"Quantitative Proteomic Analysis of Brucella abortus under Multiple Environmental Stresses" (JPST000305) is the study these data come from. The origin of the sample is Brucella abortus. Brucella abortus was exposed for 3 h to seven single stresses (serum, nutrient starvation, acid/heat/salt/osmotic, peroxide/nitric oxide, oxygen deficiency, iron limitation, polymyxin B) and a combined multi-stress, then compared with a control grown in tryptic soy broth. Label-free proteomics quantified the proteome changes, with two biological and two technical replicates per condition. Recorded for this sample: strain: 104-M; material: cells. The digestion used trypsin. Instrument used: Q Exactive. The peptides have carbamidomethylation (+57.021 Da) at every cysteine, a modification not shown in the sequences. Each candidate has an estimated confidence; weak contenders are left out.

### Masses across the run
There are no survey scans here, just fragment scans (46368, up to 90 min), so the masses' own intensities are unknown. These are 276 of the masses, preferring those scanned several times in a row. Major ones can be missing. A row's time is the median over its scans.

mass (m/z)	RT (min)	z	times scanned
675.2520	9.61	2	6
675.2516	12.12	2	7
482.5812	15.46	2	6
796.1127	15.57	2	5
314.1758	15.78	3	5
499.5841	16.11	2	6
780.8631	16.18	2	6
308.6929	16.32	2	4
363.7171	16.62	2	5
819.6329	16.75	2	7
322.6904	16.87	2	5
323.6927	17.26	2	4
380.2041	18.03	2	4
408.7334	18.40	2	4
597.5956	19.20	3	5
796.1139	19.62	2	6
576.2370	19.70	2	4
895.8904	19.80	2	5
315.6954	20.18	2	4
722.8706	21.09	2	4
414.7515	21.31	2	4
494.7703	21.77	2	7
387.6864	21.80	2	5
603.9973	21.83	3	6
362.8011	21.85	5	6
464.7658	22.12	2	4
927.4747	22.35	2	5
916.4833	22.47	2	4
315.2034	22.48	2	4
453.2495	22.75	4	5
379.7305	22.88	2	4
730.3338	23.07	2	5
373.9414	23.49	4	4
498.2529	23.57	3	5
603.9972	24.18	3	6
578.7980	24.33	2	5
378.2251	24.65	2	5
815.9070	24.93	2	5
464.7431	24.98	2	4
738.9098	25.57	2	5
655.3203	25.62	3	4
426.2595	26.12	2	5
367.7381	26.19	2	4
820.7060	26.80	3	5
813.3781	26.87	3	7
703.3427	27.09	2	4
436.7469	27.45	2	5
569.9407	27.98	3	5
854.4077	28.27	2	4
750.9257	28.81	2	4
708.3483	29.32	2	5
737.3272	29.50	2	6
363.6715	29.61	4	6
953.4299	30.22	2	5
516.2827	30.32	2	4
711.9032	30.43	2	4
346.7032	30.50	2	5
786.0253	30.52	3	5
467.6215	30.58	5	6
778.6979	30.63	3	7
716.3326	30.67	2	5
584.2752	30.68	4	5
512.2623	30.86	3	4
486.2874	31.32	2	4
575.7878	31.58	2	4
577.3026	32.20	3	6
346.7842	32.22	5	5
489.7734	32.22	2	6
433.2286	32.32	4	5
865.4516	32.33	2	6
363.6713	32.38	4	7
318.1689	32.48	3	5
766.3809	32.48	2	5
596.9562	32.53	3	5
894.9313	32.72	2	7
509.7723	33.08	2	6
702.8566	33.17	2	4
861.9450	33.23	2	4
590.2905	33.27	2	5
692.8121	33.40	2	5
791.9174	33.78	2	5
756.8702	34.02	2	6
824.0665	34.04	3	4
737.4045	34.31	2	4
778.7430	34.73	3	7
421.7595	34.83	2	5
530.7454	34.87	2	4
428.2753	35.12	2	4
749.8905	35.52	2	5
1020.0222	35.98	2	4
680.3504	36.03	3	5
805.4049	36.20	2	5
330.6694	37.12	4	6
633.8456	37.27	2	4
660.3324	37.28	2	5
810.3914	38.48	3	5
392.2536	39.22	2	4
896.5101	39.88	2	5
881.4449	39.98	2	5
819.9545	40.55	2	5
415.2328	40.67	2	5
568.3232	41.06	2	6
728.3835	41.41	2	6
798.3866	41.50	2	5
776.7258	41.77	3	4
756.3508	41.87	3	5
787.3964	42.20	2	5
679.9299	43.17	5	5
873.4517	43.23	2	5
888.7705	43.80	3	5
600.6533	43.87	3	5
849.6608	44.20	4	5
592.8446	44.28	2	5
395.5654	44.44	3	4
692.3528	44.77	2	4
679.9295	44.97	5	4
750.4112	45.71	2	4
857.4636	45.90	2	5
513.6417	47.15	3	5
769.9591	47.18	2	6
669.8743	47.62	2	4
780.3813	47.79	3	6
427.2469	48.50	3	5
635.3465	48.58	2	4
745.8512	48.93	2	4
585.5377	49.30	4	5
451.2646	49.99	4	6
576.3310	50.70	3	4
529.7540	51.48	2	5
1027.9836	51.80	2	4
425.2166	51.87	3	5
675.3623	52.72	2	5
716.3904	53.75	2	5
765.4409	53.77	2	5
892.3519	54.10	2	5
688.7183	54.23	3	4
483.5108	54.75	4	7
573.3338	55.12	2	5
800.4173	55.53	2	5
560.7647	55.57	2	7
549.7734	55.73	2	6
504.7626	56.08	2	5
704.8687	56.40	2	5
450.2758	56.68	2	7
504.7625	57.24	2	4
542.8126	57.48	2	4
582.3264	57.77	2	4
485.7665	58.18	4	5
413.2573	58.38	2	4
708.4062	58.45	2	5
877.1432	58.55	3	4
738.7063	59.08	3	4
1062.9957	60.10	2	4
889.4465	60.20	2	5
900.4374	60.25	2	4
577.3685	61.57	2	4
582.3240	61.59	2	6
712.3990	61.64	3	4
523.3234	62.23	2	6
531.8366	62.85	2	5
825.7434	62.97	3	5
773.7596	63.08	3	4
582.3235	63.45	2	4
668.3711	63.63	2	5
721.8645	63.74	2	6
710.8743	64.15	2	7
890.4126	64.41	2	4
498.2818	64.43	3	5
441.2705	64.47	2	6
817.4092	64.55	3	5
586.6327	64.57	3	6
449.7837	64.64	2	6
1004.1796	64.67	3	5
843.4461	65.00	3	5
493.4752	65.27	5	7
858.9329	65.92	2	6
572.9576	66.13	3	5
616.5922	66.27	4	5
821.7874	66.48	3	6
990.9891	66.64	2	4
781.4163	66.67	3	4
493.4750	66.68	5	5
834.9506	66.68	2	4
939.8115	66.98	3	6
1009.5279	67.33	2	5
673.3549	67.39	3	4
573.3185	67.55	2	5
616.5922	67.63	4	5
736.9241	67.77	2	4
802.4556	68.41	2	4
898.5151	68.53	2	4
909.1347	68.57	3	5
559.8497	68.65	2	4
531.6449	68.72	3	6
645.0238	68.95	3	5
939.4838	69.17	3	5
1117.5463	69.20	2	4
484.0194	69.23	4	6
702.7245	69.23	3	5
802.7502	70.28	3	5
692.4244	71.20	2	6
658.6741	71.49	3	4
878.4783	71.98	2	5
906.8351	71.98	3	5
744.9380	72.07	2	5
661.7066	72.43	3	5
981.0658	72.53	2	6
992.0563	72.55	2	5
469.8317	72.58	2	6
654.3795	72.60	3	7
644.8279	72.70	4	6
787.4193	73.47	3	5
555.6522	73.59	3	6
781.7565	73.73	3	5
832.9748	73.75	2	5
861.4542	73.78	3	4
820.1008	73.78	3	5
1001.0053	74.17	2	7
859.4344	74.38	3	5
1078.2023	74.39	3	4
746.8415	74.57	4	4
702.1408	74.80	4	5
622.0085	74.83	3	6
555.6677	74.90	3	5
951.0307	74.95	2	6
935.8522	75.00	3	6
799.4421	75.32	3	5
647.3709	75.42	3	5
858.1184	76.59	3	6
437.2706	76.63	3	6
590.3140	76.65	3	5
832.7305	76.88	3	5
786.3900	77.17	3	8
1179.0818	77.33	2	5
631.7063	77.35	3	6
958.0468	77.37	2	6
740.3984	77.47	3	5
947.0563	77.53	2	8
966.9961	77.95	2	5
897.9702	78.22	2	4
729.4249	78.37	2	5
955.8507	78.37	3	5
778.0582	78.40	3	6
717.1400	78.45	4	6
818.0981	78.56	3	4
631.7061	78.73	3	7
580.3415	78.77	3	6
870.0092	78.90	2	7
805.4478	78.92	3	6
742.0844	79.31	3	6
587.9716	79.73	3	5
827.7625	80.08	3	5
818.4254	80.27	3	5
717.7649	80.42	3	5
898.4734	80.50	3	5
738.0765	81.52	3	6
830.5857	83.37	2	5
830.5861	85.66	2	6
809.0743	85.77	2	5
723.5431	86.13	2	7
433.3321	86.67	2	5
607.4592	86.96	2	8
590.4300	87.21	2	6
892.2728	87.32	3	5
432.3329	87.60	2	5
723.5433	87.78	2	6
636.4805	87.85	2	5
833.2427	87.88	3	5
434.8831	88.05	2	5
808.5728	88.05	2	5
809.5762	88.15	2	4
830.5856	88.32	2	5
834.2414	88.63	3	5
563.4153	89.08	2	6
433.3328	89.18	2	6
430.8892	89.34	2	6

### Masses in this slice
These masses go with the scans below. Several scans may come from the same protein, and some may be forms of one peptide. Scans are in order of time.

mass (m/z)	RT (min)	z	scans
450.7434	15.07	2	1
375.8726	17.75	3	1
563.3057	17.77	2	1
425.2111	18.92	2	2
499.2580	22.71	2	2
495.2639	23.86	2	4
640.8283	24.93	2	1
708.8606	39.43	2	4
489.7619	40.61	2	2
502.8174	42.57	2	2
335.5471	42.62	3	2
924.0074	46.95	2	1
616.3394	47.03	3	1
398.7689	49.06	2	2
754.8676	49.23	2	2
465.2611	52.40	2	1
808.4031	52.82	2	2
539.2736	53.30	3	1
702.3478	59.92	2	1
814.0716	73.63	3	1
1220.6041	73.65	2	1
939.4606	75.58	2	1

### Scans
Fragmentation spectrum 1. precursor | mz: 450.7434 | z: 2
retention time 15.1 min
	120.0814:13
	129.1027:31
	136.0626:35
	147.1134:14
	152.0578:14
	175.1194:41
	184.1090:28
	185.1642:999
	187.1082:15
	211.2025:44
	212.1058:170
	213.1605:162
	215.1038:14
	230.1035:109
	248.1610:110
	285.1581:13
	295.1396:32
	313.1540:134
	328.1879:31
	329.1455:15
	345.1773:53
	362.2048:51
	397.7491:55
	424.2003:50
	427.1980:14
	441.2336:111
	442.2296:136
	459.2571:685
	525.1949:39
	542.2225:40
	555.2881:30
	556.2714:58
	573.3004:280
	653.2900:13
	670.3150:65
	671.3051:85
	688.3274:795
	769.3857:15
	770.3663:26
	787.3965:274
Peak assignments:
- y1 +K, 147.11
- y2 +T, 248.16
- y3 +N, 362.20
- y4 +P, 459.26
- y5 +N, 573.30
- y6 +D, 688.33
- y7 +V, 787.40
- b2 +LV, 213.16
- b3 +D, 328.19
- b4 +N, 442.23
- y1-H2O, 129.10
- y3-NH3, 345.18
- y5-H2O, 555.29
- y5-NH3, 556.27
- y6-H2O, 670.32
- y6-NH3, 671.31
- y7-H2O, 769.39
- y7-NH3, 770.37
- a2, 185.16
- internal VD-CO, 187.11
- internal VD, 215.10
- internal PNT-H2O, 295.14
- internal PNT, 313.15
- internal VDN, 329.15
- internal NPNT, 427.20
Best match: LVDNPNTK
Confidence: confident
Close rivals: n/a

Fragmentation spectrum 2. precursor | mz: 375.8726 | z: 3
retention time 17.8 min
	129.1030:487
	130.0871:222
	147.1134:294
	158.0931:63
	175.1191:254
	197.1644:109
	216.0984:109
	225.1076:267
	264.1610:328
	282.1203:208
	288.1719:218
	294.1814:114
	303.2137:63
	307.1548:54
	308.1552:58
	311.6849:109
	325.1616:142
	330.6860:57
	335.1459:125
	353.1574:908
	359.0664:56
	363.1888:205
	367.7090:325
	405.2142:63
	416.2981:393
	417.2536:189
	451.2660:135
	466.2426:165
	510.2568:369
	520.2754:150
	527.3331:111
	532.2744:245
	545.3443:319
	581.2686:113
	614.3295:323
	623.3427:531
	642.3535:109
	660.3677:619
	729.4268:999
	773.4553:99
Peak assignments:
- y1 +K, 147.11
- y2 +R, 303.21
- y3 +I, 416.30
- y4 +E, 545.34
- y5 +D, 660.37
- y5++, 330.69
- y6 +L, 773.46
- y8++ +GA, 451.27
- b3 +HSG, 282.12
- b4 +A, 353.16
- b5 +L, 466.24
- b6 +D, 581.27
- y1-H2O, 129.10
- y1-NH3, 130.09
- y4-H2O, 527.33
- y5-H2O, 642.35
- b4-H2O, 335.15
- a4, 325.16
- internal SGA, 216.10
Best match: HSGALDEIRK
Confidence: confident
Close rivals: n/a

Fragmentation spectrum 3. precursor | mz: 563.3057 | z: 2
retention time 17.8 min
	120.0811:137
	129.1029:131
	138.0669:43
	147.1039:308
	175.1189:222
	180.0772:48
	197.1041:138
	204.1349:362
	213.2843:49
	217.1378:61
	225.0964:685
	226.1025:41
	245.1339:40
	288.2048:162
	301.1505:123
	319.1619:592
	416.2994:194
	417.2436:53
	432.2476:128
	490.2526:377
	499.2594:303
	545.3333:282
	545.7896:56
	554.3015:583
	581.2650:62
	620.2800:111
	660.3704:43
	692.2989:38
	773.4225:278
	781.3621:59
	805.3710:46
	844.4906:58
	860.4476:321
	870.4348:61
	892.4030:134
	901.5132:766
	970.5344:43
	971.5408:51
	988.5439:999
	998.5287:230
The same neutral mass as scan 2, in a different charge state and at about the same time. Recurring here: scan 2's b6, y3 and y5.
Peak assignments:
- y3 +IRK, 416.30
- y5 +DE, 660.37
- y7 +AL, 844.49
- y8 +G, 901.51
- y9 +S, 988.54
- b2 +HS, 225.10
- b6, 581.27
- b9++ +EIR, 490.25
- y1-H2O, 129.10
- y9-H2O, 970.53
- b7-H2O, 692.30
- a2, 197.10
- precursor-H2O++, 554.30
- b2 M+1, 226.10
- y9-H2O M+1, 971.54
Best match: HSGALDEIRK
Confidence: confident
Close rivals: n/a

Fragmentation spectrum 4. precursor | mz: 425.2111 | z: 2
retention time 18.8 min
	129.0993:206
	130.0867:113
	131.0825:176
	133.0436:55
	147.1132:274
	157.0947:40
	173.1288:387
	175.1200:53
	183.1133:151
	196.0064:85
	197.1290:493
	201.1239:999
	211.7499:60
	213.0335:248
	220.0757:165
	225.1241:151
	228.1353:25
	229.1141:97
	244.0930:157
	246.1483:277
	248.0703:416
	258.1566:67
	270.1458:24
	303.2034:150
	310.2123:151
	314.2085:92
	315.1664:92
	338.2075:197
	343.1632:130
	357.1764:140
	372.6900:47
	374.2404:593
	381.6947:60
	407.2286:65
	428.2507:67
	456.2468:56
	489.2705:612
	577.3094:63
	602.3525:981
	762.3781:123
Peak assignments:
- y1 +K, 147.11
- y3 +GV, 303.20
- y4 +A, 374.24
- y5 +D, 489.27
- y6 +I, 602.35
- y7 +C, 762.38
- y7++, 381.69
- b2 +SC, 248.07
- y1-NH3, 130.09
- y7-H2O++, 372.69
- a2, 220.08
- internal AGV, 228.14
- internal DAG, 244.09
- internal DAGV, 343.16
- internal IDAG, 357.18
- Imm-C(cam), 133.04
Best match: SCIDAGVK
Confidence: confident
Close rivals: n/a

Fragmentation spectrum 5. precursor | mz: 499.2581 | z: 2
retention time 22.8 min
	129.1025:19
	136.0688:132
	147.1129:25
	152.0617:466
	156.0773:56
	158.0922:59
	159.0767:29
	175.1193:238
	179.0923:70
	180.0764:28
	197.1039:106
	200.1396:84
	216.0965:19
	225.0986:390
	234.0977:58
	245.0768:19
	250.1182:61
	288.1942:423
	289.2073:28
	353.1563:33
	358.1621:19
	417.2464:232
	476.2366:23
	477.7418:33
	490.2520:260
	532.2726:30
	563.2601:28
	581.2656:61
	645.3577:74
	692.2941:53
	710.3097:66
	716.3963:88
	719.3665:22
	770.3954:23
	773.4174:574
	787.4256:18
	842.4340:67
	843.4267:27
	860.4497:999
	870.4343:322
Relative to scan 2, this peptide measures about 128.09 Da lighter. The peaks in common include scan 2's b4 and b6. Moved by the same mass: that scan's y2 to 175.12 (y1 here), y4 to 417.25 (y3 here), y5 to 532.27 (y4 here), y6 to 645.36 (y5 here).
Peak assignments:
- y1 +R, 175.12
- y3 +EI, 417.25
- y4 +D, 532.27
- y5 +L, 645.36
- y6 +A, 716.40
- y7 +G, 773.42
- y8 +S, 860.45
- b2 +HS, 225.10
- b4 +GA, 353.16
- b6 +LD, 581.27
- b7 +E, 710.31
- y1-NH3, 158.09
- y8-H2O, 842.43
- y8-NH3, 843.43
- b6-H2O, 563.26
- b7-H2O, 692.29
- a2, 197.10
- precursor-H2O++, 490.25
- internal SGA, 216.10
- internal DE, 245.08
- internal LDE, 358.16
Best match: HSGALDEIR
Confidence: confident
Close rivals: n/a

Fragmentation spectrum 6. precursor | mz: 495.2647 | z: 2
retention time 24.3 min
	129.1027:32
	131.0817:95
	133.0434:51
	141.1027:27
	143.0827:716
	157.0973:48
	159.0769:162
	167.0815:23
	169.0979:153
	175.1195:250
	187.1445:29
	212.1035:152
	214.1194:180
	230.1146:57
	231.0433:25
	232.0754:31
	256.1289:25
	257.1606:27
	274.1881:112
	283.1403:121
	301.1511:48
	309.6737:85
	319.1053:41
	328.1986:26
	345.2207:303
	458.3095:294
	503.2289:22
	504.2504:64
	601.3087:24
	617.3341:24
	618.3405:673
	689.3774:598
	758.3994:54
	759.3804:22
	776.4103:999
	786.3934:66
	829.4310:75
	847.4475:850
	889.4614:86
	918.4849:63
Peak assignments:
- y1 +R, 175.12
- y2 +V, 274.19
- y4 +IA, 458.31
- y5 +C, 618.34
- y5++, 309.67
- y6 +A, 689.38
- y7 +S, 776.41
- y8 +A, 847.45
- y9 +A, 918.48
- b2 +AA, 143.08
- b3 +A, 214.12
- b4 +S, 301.15
- y2-NH3, 257.16
- y3-NH3, 328.20
- y5-NH3, 601.31
- y7-H2O, 758.40
- y7-NH3, 759.38
- y8-H2O, 829.43
- b4-H2O, 283.14
- internal AS-CO, 131.08
- internal AS, 159.08
- internal AAS-H2O, 212.10
- internal AAS, 230.11
- internal AC, 232.08
- internal SAC, 319.11
- Imm-C(cam), 133.04
Best match: AAASACIAVR
Confidence: confident
Close rivals: n/a

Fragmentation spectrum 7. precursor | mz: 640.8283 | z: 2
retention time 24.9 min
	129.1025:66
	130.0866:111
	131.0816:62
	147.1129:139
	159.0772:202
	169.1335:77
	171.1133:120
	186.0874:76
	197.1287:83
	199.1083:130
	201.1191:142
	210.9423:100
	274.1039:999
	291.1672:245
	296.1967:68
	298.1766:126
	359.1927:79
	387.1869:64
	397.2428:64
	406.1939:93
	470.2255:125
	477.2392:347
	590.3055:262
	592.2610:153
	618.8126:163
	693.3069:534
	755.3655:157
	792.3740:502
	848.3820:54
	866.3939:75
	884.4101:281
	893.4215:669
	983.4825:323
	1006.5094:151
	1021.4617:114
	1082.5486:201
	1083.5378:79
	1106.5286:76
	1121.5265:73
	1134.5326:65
Peak assignments:
- y1 +K, 147.11
- y10, 884.41
- y11 +V, 983.48
- y12 +V, 1082.55
- y13++ +P, 590.31
- b2 +TP, 199.11
- b3 +V, 298.18
- b4 +V, 397.24
- b12, 1021.46
- b13 +I, 1134.53
- y1-H2O, 129.10
- y1-NH3, 130.09
- y10-H2O, 866.39
- a2, 171.11
- internal GAG, 186.09
- internal PVV, 296.20
Best match: TPVVESGGSGAGIK plus a sodium ion in place of a proton (+21.982 Da), site not determined
Confidence: possible
Close rivals: n/a

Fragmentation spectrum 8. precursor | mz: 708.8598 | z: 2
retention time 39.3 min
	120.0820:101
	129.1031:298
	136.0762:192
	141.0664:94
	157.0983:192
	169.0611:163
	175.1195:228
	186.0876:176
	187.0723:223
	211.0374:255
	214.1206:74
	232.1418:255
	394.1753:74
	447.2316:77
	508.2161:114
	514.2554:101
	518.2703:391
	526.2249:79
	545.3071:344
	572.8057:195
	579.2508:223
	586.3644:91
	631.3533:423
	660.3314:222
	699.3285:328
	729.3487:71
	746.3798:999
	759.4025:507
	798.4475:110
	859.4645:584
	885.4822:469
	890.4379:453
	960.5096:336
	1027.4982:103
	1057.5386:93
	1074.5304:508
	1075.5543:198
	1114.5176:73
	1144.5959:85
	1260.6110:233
Peak assignments:
- y1 +R, 175.12
- y4 +NAS, 447.23
- y5 +A, 518.27
- y6 +I, 631.35
- y7 +D, 746.38
- y8 +I, 859.46
- y9 +T, 960.51
- y12 +GEN, 1260.61
- b2 +GV, 157.10
- b3 +G, 214.12
- y7-NH3, 729.35
- y10-NH3, 1057.54
- a2, 129.10
- internal GE-H2O, 169.06
- internal AN, 186.09
- internal GE, 187.07
Best match: GVGENTIDIANASR
Confidence: confident
Close rivals: n/a

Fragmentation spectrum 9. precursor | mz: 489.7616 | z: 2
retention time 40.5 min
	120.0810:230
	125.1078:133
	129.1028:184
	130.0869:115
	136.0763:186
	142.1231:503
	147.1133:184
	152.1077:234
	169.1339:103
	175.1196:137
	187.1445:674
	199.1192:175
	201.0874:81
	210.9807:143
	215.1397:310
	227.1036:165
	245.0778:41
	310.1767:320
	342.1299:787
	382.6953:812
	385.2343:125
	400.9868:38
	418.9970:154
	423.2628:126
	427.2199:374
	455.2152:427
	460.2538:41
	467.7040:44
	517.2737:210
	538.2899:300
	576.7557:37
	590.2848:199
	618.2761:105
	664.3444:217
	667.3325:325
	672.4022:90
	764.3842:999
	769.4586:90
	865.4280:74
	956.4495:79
Peak assignments:
- y1 +K, 147.11
- y2 +Y, 310.18
- y3 +I, 423.26
- y4 +D, 538.29
- y5 +E, 667.33
- y6 +P, 764.38
- y6++, 382.70
- y7 +T, 865.43
- b2 +LT, 215.14
- y1-H2O, 129.10
- y1-NH3, 130.09
- a2, 187.14
- internal PE, 227.10
- internal ED, 245.08
- internal PED, 342.13
- internal PEDI, 455.22
- internal PEDIY, 618.28
- Imm-Y, 136.08
Best match: LTPEDIYK
Confidence: confident
Close rivals: n/a

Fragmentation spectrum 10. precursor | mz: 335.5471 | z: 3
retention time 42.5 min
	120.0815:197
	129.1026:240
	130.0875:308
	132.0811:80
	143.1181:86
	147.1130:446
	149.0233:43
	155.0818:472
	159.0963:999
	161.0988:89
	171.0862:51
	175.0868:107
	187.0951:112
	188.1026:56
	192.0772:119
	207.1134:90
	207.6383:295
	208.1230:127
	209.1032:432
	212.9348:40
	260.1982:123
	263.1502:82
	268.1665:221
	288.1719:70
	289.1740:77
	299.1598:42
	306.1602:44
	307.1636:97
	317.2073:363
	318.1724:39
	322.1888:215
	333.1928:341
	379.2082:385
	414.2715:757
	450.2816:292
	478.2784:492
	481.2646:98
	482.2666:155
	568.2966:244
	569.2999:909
Peak assignments:
- y1 +K, 147.11
- y2 +L, 260.20
- y4 +PG, 414.27
- y4++, 207.64
- b2 +AH, 209.10
- b3 +L, 322.19
- b4 +G, 379.21
- b5 +V, 478.28
- y1-H2O, 129.10
- y1-NH3, 130.09
- a5, 450.28
- internal IPG, 268.17
Best match: AHLGVIPGLK
Confidence: confident
Close rivals: n/a

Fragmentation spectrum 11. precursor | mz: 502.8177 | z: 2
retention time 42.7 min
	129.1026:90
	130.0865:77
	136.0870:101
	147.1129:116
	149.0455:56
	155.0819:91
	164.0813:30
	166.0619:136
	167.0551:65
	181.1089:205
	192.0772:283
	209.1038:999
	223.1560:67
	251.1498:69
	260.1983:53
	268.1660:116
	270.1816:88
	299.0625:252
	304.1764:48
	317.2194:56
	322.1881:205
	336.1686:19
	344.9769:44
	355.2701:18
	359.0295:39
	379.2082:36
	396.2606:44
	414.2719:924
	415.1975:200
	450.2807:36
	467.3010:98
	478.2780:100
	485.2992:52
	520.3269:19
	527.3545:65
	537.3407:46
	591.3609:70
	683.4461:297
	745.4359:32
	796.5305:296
The same neutral mass as scan 10, in a different charge state and at about the same time. Shared peaks include scan 10's b2, b3, b4, b5, y1, y2 and y4.
Peak assignments:
- y1 +K, 147.11
- y2 +L, 260.20
- y3 +G, 317.22
- y4 +P, 414.27
- y5 +I, 527.35
- y7 +GV, 683.45
- y8 +L, 796.53
- y9++ +H, 467.30
- b2 +AH, 209.10
- b3 +L, 322.19
- b4 +G, 379.21
- b5 +V, 478.28
- b6 +I, 591.36
- b8 +PG, 745.44
- y1-H2O, 129.10
- y1-NH3, 130.09
- y4-H2O, 396.26
- b3-H2O, 304.18
- a2, 181.11
- a5, 450.28
- internal PG, 155.08
- internal HL-CO, 223.16
- internal HL, 251.15
- internal IPG, 268.17
- internal LGV, 270.18
Best match: AHLGVIPGLK
Confidence: confident
Close rivals: n/a

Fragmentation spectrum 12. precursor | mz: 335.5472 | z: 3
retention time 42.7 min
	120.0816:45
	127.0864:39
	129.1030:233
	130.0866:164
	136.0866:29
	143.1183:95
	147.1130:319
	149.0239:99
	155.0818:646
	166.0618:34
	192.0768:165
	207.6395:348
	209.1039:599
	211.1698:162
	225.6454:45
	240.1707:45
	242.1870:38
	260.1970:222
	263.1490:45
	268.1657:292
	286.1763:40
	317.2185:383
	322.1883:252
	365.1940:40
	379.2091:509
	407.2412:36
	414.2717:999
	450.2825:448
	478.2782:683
The same precursor as scan 10 and at about the same time. The peaks in common include scan 10's b2, b3, b4, b5, y1, y2, y4 and y4++.
Peak assignments:
- y1 +K, 147.11
- y2 +L, 260.20
- y3 +G, 317.22
- y4 +P, 414.27
- y4++, 207.64
- b2 +AH, 209.10
- b3 +L, 322.19
- b4 +G, 379.21
- b5 +V, 478.28
- y1-H2O, 129.10
- y1-NH3, 130.09
- y2-H2O, 242.19
- a5, 450.28
- internal PG-CO, 127.09
- internal PG, 155.08
- internal IPG, 268.17
- internal HLGV, 407.24
Best match: AHLGVIPGLK
Confidence: confident
Close rivals: n/a

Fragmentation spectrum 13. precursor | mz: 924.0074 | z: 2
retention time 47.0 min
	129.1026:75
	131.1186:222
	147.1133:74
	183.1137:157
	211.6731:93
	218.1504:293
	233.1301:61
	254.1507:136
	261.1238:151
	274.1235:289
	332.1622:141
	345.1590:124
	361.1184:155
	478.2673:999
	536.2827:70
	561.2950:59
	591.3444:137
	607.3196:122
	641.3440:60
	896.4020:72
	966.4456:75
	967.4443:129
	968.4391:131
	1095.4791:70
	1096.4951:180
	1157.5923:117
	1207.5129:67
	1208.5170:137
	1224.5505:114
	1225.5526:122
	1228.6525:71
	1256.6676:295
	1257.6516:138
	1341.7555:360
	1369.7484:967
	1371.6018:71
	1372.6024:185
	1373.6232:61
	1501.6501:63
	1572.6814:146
Peak assignments:
- y1 +K, 147.11
- y2 +A, 218.15
- y4 +PY, 478.27
- b5, 641.34
- b11, 1157.59
- b12 +V, 1256.67
- b13 +L, 1369.75
- y1-H2O, 129.10
- a13, 1341.76
- internal PY-CO, 233.13
- internal PY, 261.12
- internal PYA, 332.16
Best match: RDQIQIAGSSTVLPYAK
Confidence: probable
Close rivals: n/a

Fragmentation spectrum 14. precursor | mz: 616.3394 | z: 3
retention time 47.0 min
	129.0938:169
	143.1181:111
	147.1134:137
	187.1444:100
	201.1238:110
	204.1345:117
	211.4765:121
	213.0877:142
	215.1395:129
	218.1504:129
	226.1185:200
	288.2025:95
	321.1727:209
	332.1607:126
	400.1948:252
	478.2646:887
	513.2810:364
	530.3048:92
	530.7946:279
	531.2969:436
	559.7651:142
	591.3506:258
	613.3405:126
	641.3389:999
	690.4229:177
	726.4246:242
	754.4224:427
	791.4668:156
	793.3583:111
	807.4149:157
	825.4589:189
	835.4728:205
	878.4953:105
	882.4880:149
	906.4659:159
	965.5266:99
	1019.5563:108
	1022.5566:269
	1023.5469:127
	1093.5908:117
Same neutral mass as scan 13, in a different charge state and at about the same time. The peaks in common include that scan's b5, y1, y2 and y4.
Peak assignments:
- y1 +K, 147.11
- y2 +A, 218.15
- y4 +PY, 478.26
- y5 +L, 591.35
- y6 +V, 690.42
- y7 +T, 791.47
- y8 +S, 878.50
- y9 +S, 965.53
- y10 +G, 1022.56
- y11 +A, 1093.59
- b3 +RDQ, 400.19
- b4 +I, 513.28
- b5 +Q, 641.34
- b5++, 321.17
- b6 +I, 754.42
- b7 +A, 825.46
- b8 +G, 882.49
- y2-NH3, 201.12
- a5, 613.34
- a6, 726.42
- internal PYA, 332.16
Best match: RDQIQIAGSSTVLPYAK
Confidence: confident
Close rivals: n/a

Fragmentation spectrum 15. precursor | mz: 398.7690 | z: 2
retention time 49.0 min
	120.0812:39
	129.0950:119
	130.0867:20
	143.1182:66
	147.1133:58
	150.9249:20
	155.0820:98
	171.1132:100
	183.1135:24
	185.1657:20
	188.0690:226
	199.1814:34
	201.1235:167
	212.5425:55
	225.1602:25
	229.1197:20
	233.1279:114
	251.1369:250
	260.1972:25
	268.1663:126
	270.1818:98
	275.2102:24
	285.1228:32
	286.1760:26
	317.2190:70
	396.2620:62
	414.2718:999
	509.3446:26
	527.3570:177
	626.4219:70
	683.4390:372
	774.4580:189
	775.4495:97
Relative to scan 10, the neutral mass is about 208.10 Da lighter. The peaks in common include that scan's y1, y2 and y4. Moved by the same mass: that scan's b4 to 171.11 (b2 here), b5 to 270.18 (b3 here).
Peak assignments:
- y1 +K, 147.11
- y2 +L, 260.20
- y3 +G, 317.22
- y4 +P, 414.27
- y5 +I, 527.36
- y6 +V, 626.42
- b2 +LG, 171.11
- b3 +V, 270.18
- y1-NH3, 130.09
- y4-H2O, 396.26
- a2, 143.12
- internal PG, 155.08
- internal IPG, 268.17
Best match: LGVIPGLK
Confidence: confident
Close rivals: n/a

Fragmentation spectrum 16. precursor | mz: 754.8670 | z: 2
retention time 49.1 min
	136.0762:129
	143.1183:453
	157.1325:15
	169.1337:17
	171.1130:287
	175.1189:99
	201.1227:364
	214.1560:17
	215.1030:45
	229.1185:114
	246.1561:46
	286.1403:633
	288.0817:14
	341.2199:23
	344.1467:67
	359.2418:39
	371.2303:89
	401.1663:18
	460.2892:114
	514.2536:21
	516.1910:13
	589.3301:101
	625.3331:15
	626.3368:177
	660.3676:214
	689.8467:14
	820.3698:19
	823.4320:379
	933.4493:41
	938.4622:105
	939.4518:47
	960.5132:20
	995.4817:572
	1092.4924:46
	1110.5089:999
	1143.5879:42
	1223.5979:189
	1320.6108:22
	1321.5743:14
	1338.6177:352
Peak assignments:
- y1 +R, 175.12
- y2 +A, 246.16
- y3 +L, 359.24
- y4 +T, 460.29
- y5 +E, 589.33
- y6 +A, 660.37
- y7 +Y, 823.43
- y8 +D, 938.46
- y9 +G, 995.48
- y10 +D, 1110.51
- y11 +I, 1223.60
- y12 +D, 1338.62
- b2 +AV, 171.11
- b3 +D, 286.14
- b5 +ID, 514.25
- y10-H2O, 1092.49
- y12-H2O, 1320.61
- a2, 143.12
- internal DI-CO, 201.12
- internal VD, 215.10
- internal DI, 229.12
- internal DGD, 288.08
- internal DID, 344.15
- internal DIDG, 401.17
- Imm-Y, 136.08
Best match: AVDIDGDYAETLAR
Confidence: confident
Close rivals: n/a

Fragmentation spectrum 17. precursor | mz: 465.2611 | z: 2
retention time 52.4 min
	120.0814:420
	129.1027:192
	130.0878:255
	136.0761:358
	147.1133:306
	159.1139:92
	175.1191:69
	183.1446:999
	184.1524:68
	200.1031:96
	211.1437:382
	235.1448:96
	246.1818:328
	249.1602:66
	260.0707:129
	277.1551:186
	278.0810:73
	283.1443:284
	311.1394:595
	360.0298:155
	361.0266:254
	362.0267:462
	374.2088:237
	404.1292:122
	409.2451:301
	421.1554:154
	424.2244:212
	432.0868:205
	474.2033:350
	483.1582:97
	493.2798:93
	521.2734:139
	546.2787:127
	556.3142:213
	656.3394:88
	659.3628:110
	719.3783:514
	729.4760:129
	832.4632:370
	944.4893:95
Peak assignments:
- y1 +K, 147.11
- y2 +V, 246.18
- y3 +Y, 409.25
- y4 +F, 556.31
- y5 +Y, 719.38
- y6 +L, 832.46
- b2 +PL, 211.14
- b3 +Y, 374.21
- b4 +F, 521.27
- y1-H2O, 129.10
- y1-NH3, 130.09
- a4, 493.28
- internal LY-CO, 249.16
- internal LY, 277.16
- internal YF-CO, 283.14
- internal YF, 311.14
- internal LYF, 424.22
- internal YFY, 474.20
- Imm-F, 120.08
- Imm-Y, 136.08
Best match: PLYFYVK
Confidence: confident
Close rivals: n/a

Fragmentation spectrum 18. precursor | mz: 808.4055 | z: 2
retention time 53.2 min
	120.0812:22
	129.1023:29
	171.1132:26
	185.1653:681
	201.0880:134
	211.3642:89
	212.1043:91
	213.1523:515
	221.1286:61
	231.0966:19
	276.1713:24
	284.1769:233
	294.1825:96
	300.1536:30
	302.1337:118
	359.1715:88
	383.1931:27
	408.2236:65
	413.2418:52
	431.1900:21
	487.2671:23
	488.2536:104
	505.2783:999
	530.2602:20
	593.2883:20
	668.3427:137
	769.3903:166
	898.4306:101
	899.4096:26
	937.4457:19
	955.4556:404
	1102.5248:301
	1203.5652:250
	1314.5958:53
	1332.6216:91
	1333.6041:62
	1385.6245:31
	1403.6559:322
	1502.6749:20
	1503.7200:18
Peak assignments:
- y2 +FK, 294.18
- y3 +N, 408.22
- y4 +P, 505.28
- y5 +Y, 668.34
- y6 +T, 769.39
- y7 +E, 898.43
- y8 +G, 955.46
- y9 +F, 1102.52
- y10 +T, 1203.57
- y11 +E, 1332.62
- y12 +A, 1403.66
- b4, 413.24
- y1-H2O, 129.10
- y2-H2O, 276.17
- y4-H2O, 487.27
- y4-NH3, 488.25
- y8-H2O, 937.45
- y10-H2O++, 593.29
- y11-H2O, 1314.60
- a2, 185.17
- internal VA, 171.11
- internal AE, 201.09
- internal PN, 212.10
- internal ET, 231.10
- internal AET, 302.13
- internal PNF, 359.17
- Imm-F, 120.08
Best match: IVAETFGETYPNFK
Confidence: confident
Close rivals: n/a

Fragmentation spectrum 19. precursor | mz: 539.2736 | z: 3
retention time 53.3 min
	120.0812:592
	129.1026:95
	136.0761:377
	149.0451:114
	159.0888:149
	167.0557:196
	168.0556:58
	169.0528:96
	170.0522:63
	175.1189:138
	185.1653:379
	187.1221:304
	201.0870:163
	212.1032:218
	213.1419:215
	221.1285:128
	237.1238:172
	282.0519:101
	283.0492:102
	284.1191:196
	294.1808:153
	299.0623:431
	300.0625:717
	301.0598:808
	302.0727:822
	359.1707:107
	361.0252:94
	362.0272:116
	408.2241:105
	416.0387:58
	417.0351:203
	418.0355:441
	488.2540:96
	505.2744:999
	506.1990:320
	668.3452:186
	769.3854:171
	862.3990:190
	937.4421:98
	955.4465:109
The same neutral mass as scan 18, in a different charge state and at about the same time. The peaks in common include that scan's y2, y3, y4, y5, y6 and y8.
Peak assignments:
- y2 +FK, 294.18
- y3 +N, 408.22
- y4 +P, 505.27
- y5 +Y, 668.35
- y6 +T, 769.39
- y8 +GE, 955.45
- y1-H2O, 129.10
- y4-NH3, 488.25
- y8-H2O, 937.44
- a2, 185.17
- internal PNF, 359.17
- Imm-F, 120.08
- Imm-Y, 136.08
Best match: IVAETFGETYPNFK
Confidence: probable
Close rivals: n/a

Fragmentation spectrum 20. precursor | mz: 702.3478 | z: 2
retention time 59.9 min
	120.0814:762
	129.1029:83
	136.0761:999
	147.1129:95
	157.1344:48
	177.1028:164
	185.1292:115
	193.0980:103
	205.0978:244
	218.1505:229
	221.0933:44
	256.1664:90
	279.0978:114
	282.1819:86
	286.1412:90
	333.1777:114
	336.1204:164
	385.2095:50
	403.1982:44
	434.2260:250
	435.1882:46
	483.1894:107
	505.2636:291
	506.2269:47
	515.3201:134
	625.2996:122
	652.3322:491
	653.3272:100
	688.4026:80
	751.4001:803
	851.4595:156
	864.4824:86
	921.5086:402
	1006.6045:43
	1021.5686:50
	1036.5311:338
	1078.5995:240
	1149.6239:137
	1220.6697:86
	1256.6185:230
Peak assignments:
- y1 +K, 147.11
- y2 +A, 218.15
- y3 +D, 333.18
- y4 +T, 434.23
- y5 +A, 505.26
- y6 +F, 652.33
- y7 +V, 751.40
- y8 +I, 864.48
- y9 +G, 921.51
- y10 +D, 1036.53
- y12 +GY, 1256.62
- b2 +FG, 205.10
- b4 +YD, 483.19
- y1-H2O, 129.10
- a2, 177.10
- internal GY-CO, 193.10
- internal GY, 221.09
- internal YD, 279.10
- internal DGI, 286.14
- internal GYD, 336.12
- internal DGIV, 385.21
- internal FATD, 435.19
- Imm-F, 120.08
- Imm-Y, 136.08
Best match: FGYDGIVFATDAK
Confidence: confident
Close rivals: n/a
Probable co-eluting peptide: ALAAGGLYVLATER [z=2] - b2 185.13, b3 256.17, y6 688.40, y7 851.46, y9 1021.57, y10 1078.60, y11 1149.62, y12 1220.67

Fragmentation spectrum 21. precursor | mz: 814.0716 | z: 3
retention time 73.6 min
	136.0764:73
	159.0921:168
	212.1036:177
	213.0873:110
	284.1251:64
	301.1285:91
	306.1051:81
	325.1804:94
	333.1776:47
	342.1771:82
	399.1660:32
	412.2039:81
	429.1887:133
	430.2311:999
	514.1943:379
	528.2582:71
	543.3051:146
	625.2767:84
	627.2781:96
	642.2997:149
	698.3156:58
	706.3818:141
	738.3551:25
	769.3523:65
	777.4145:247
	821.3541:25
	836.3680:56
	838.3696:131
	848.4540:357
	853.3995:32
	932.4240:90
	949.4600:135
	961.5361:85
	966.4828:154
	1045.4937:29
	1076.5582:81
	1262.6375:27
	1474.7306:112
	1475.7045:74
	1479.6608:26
Peak assignments:
- y3 +GEK, 333.18
- y4 +P, 430.23
- y6 +YI, 706.38
- y7 +A, 777.41
- y8 +A, 848.45
- y9 +I, 961.54
- y10 +D, 1076.56
- y11 +W, 1262.64
- y13 +PD, 1474.73
- b2 +WN, 301.13
- b3 +Q, 429.19
- b4 +V, 528.26
- b5 +N, 642.30
- b7 +PN, 853.40
- b8 +L, 966.48
- b12, 1479.66
- b5-NH3, 625.28
- b7-NH3, 836.37
- b8-NH3, 949.46
- internal NP, 212.10
- internal PD, 213.09
- internal PGE, 284.13
- internal NQV, 342.18
- internal PDW, 399.17
- internal PDWD, 514.19
- internal PDWDI, 627.28
- internal PDWDIA, 698.32
- Imm-Y, 136.08
- Imm-W, 159.09
Best match: WNQVNPNLPDWDIAAYIPGEK
Confidence: confident
Close rivals: n/a

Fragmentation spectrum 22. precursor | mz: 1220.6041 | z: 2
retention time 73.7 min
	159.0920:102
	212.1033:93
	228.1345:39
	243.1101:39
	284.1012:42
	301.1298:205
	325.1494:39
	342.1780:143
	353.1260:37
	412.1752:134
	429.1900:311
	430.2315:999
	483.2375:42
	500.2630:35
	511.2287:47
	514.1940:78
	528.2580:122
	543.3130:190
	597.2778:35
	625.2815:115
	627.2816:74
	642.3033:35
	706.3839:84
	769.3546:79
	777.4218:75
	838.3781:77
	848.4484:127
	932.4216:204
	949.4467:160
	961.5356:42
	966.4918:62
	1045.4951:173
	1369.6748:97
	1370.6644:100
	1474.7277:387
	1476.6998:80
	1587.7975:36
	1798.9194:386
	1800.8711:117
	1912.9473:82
The same neutral mass as scan 21, in a different charge state and at about the same time. Shared peaks include that scan's b5, b8, y4, y6, y7, y8, y9 and y13.
Peak assignments:
- y4, 430.23
- y5 +I, 543.31
- y6 +Y, 706.38
- y7 +A, 777.42
- y8 +A, 848.45
- y9 +I, 961.54
- y13, 1474.73
- y14 +L, 1587.80
- y16 +PN, 1798.92
- y17 +N, 1912.95
- b2 +WN, 301.13
- b3 +Q, 429.19
- b4 +V, 528.26
- b5 +N, 642.30
- b8 +PNL, 966.49
- b2-NH3, 284.10
- b4-NH3, 511.23
- b5-NH3, 625.28
- b8-NH3, 949.45
- a4, 500.26
- internal NP, 212.10
- internal QV, 228.13
- internal NQ, 243.11
- internal NQV, 342.18
- internal PDWD, 514.19
- internal PDWDI, 627.28
- Imm-W, 159.09
Best match: WNQVNPNLPDWDIAAYIPGEK
Confidence: confident
Close rivals: n/a

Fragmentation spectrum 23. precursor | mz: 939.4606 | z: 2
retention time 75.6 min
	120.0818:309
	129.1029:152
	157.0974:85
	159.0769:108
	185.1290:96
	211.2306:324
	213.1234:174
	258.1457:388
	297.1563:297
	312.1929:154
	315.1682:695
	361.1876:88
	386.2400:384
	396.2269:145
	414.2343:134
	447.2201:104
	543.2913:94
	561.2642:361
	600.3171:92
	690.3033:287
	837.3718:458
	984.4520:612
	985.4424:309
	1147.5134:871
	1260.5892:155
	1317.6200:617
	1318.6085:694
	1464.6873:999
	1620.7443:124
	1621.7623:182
Peak assignments:
- y4, 447.22
- y5 +N, 561.26
- y6 +E, 690.30
- y7 +F, 837.37
- y8 +F, 984.45
- y9 +Y, 1147.51
- y10 +L, 1260.59
- y11 +G, 1317.62
- y12 +F, 1464.69
- y14 +GV, 1620.74
- b2 +TG, 159.08
- b3 +V, 258.15
- b4 +G, 315.17
- b5 +V, 414.23
- y1-H2O, 129.10
- b4-H2O, 297.16
- b5-H2O, 396.23
- b6-H2O, 543.29
- b7-H2O, 600.32
- a5, 386.24
- internal GV, 157.10
- internal GVFG, 361.19
- Imm-F, 120.08
Best match: TGVGVFGLYFFENNADK
Confidence: confident
Close rivals: n/a

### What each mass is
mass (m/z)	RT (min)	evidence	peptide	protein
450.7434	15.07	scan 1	LVDNPNTK	Phosphate ABC transporter, phosphate-binding protein (Q57AC5)
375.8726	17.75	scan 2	HSGALDEIRK	Phosphate ABC transporter, phosphate-binding protein (Q57AC5)
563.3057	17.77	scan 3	HSGALDEIRK	Phosphate ABC transporter, phosphate-binding protein (Q57AC5)
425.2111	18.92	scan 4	SCIDAGVK	Phosphate ABC transporter, phosphate-binding protein (Q57AC5)
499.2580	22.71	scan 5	HSGALDEIR	Phosphate ABC transporter, phosphate-binding protein (Q57AC5)
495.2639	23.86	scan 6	AAASACIAVR	Phosphate ABC transporter, phosphate-binding protein (Q57AC5)
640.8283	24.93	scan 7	TPVVESGGSGAGIK plus a sodium ion in place of a proton (+21.982 Da), site not determined (only a guess)	Phosphate ABC transporter, phosphate-binding protein (Q57AC5), if the peptide is right
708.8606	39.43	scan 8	GVGENTIDIANASR	Phosphate ABC transporter, phosphate-binding protein (Q57AC5)
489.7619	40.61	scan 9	LTPEDIYK	Phosphate ABC transporter, phosphate-binding protein (Q57AC5)
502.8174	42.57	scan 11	AHLGVIPGLK	Phosphate ABC transporter, phosphate-binding protein (Q57AC5)
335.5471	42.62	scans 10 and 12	AHLGVIPGLK	Phosphate ABC transporter, phosphate-binding protein (Q57AC5)
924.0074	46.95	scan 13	RDQIQIAGSSTVLPYAK	Phosphate ABC transporter, phosphate-binding protein (Q57AC5)
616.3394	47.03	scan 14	RDQIQIAGSSTVLPYAK	Phosphate ABC transporter, phosphate-binding protein (Q57AC5)
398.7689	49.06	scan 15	LGVIPGLK	Phosphate ABC transporter, phosphate-binding protein (Q57AC5)
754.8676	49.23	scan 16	AVDIDGDYAETLAR	Phosphate ABC transporter, phosphate-binding protein (Q57AC5)
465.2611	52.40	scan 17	PLYFYVK	Phosphate ABC transporter, phosphate-binding protein (Q57AC5)
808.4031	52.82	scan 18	IVAETFGETYPNFK	Phosphate ABC transporter, phosphate-binding protein (Q57AC5)
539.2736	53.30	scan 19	IVAETFGETYPNFK	Phosphate ABC transporter, phosphate-binding protein (Q57AC5)
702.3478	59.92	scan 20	FGYDGIVFATDAK	Phosphate ABC transporter, phosphate-binding protein (Q57AC5)
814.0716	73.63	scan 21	WNQVNPNLPDWDIAAYIPGEK	Phosphate ABC transporter, phosphate-binding protein (Q57AC5)
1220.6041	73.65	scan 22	WNQVNPNLPDWDIAAYIPGEK	Phosphate ABC transporter, phosphate-binding protein (Q57AC5)
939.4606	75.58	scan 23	TGVGVFGLYFFENNADK	Phosphate ABC transporter, phosphate-binding protein (Q57AC5)

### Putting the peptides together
- Scans 1, 2, 3, 4, 5, 6, 8, 9, 10, 11, 12, 13, 14, 15, 16, 17, 18, 19, 20, 21, 22 and 23: 16 peptides of Phosphate ABC transporter, phosphate-binding protein (BruAb1_2113, Q57AC5). These scans cover residues 25-55, 74-87, 96-103, 110-122, 128-135, 147-175, 193-202, 209-218, 223-236, 242-258, 284-290 and 292-301 of its 348 residues. Scan 7 may belong here too.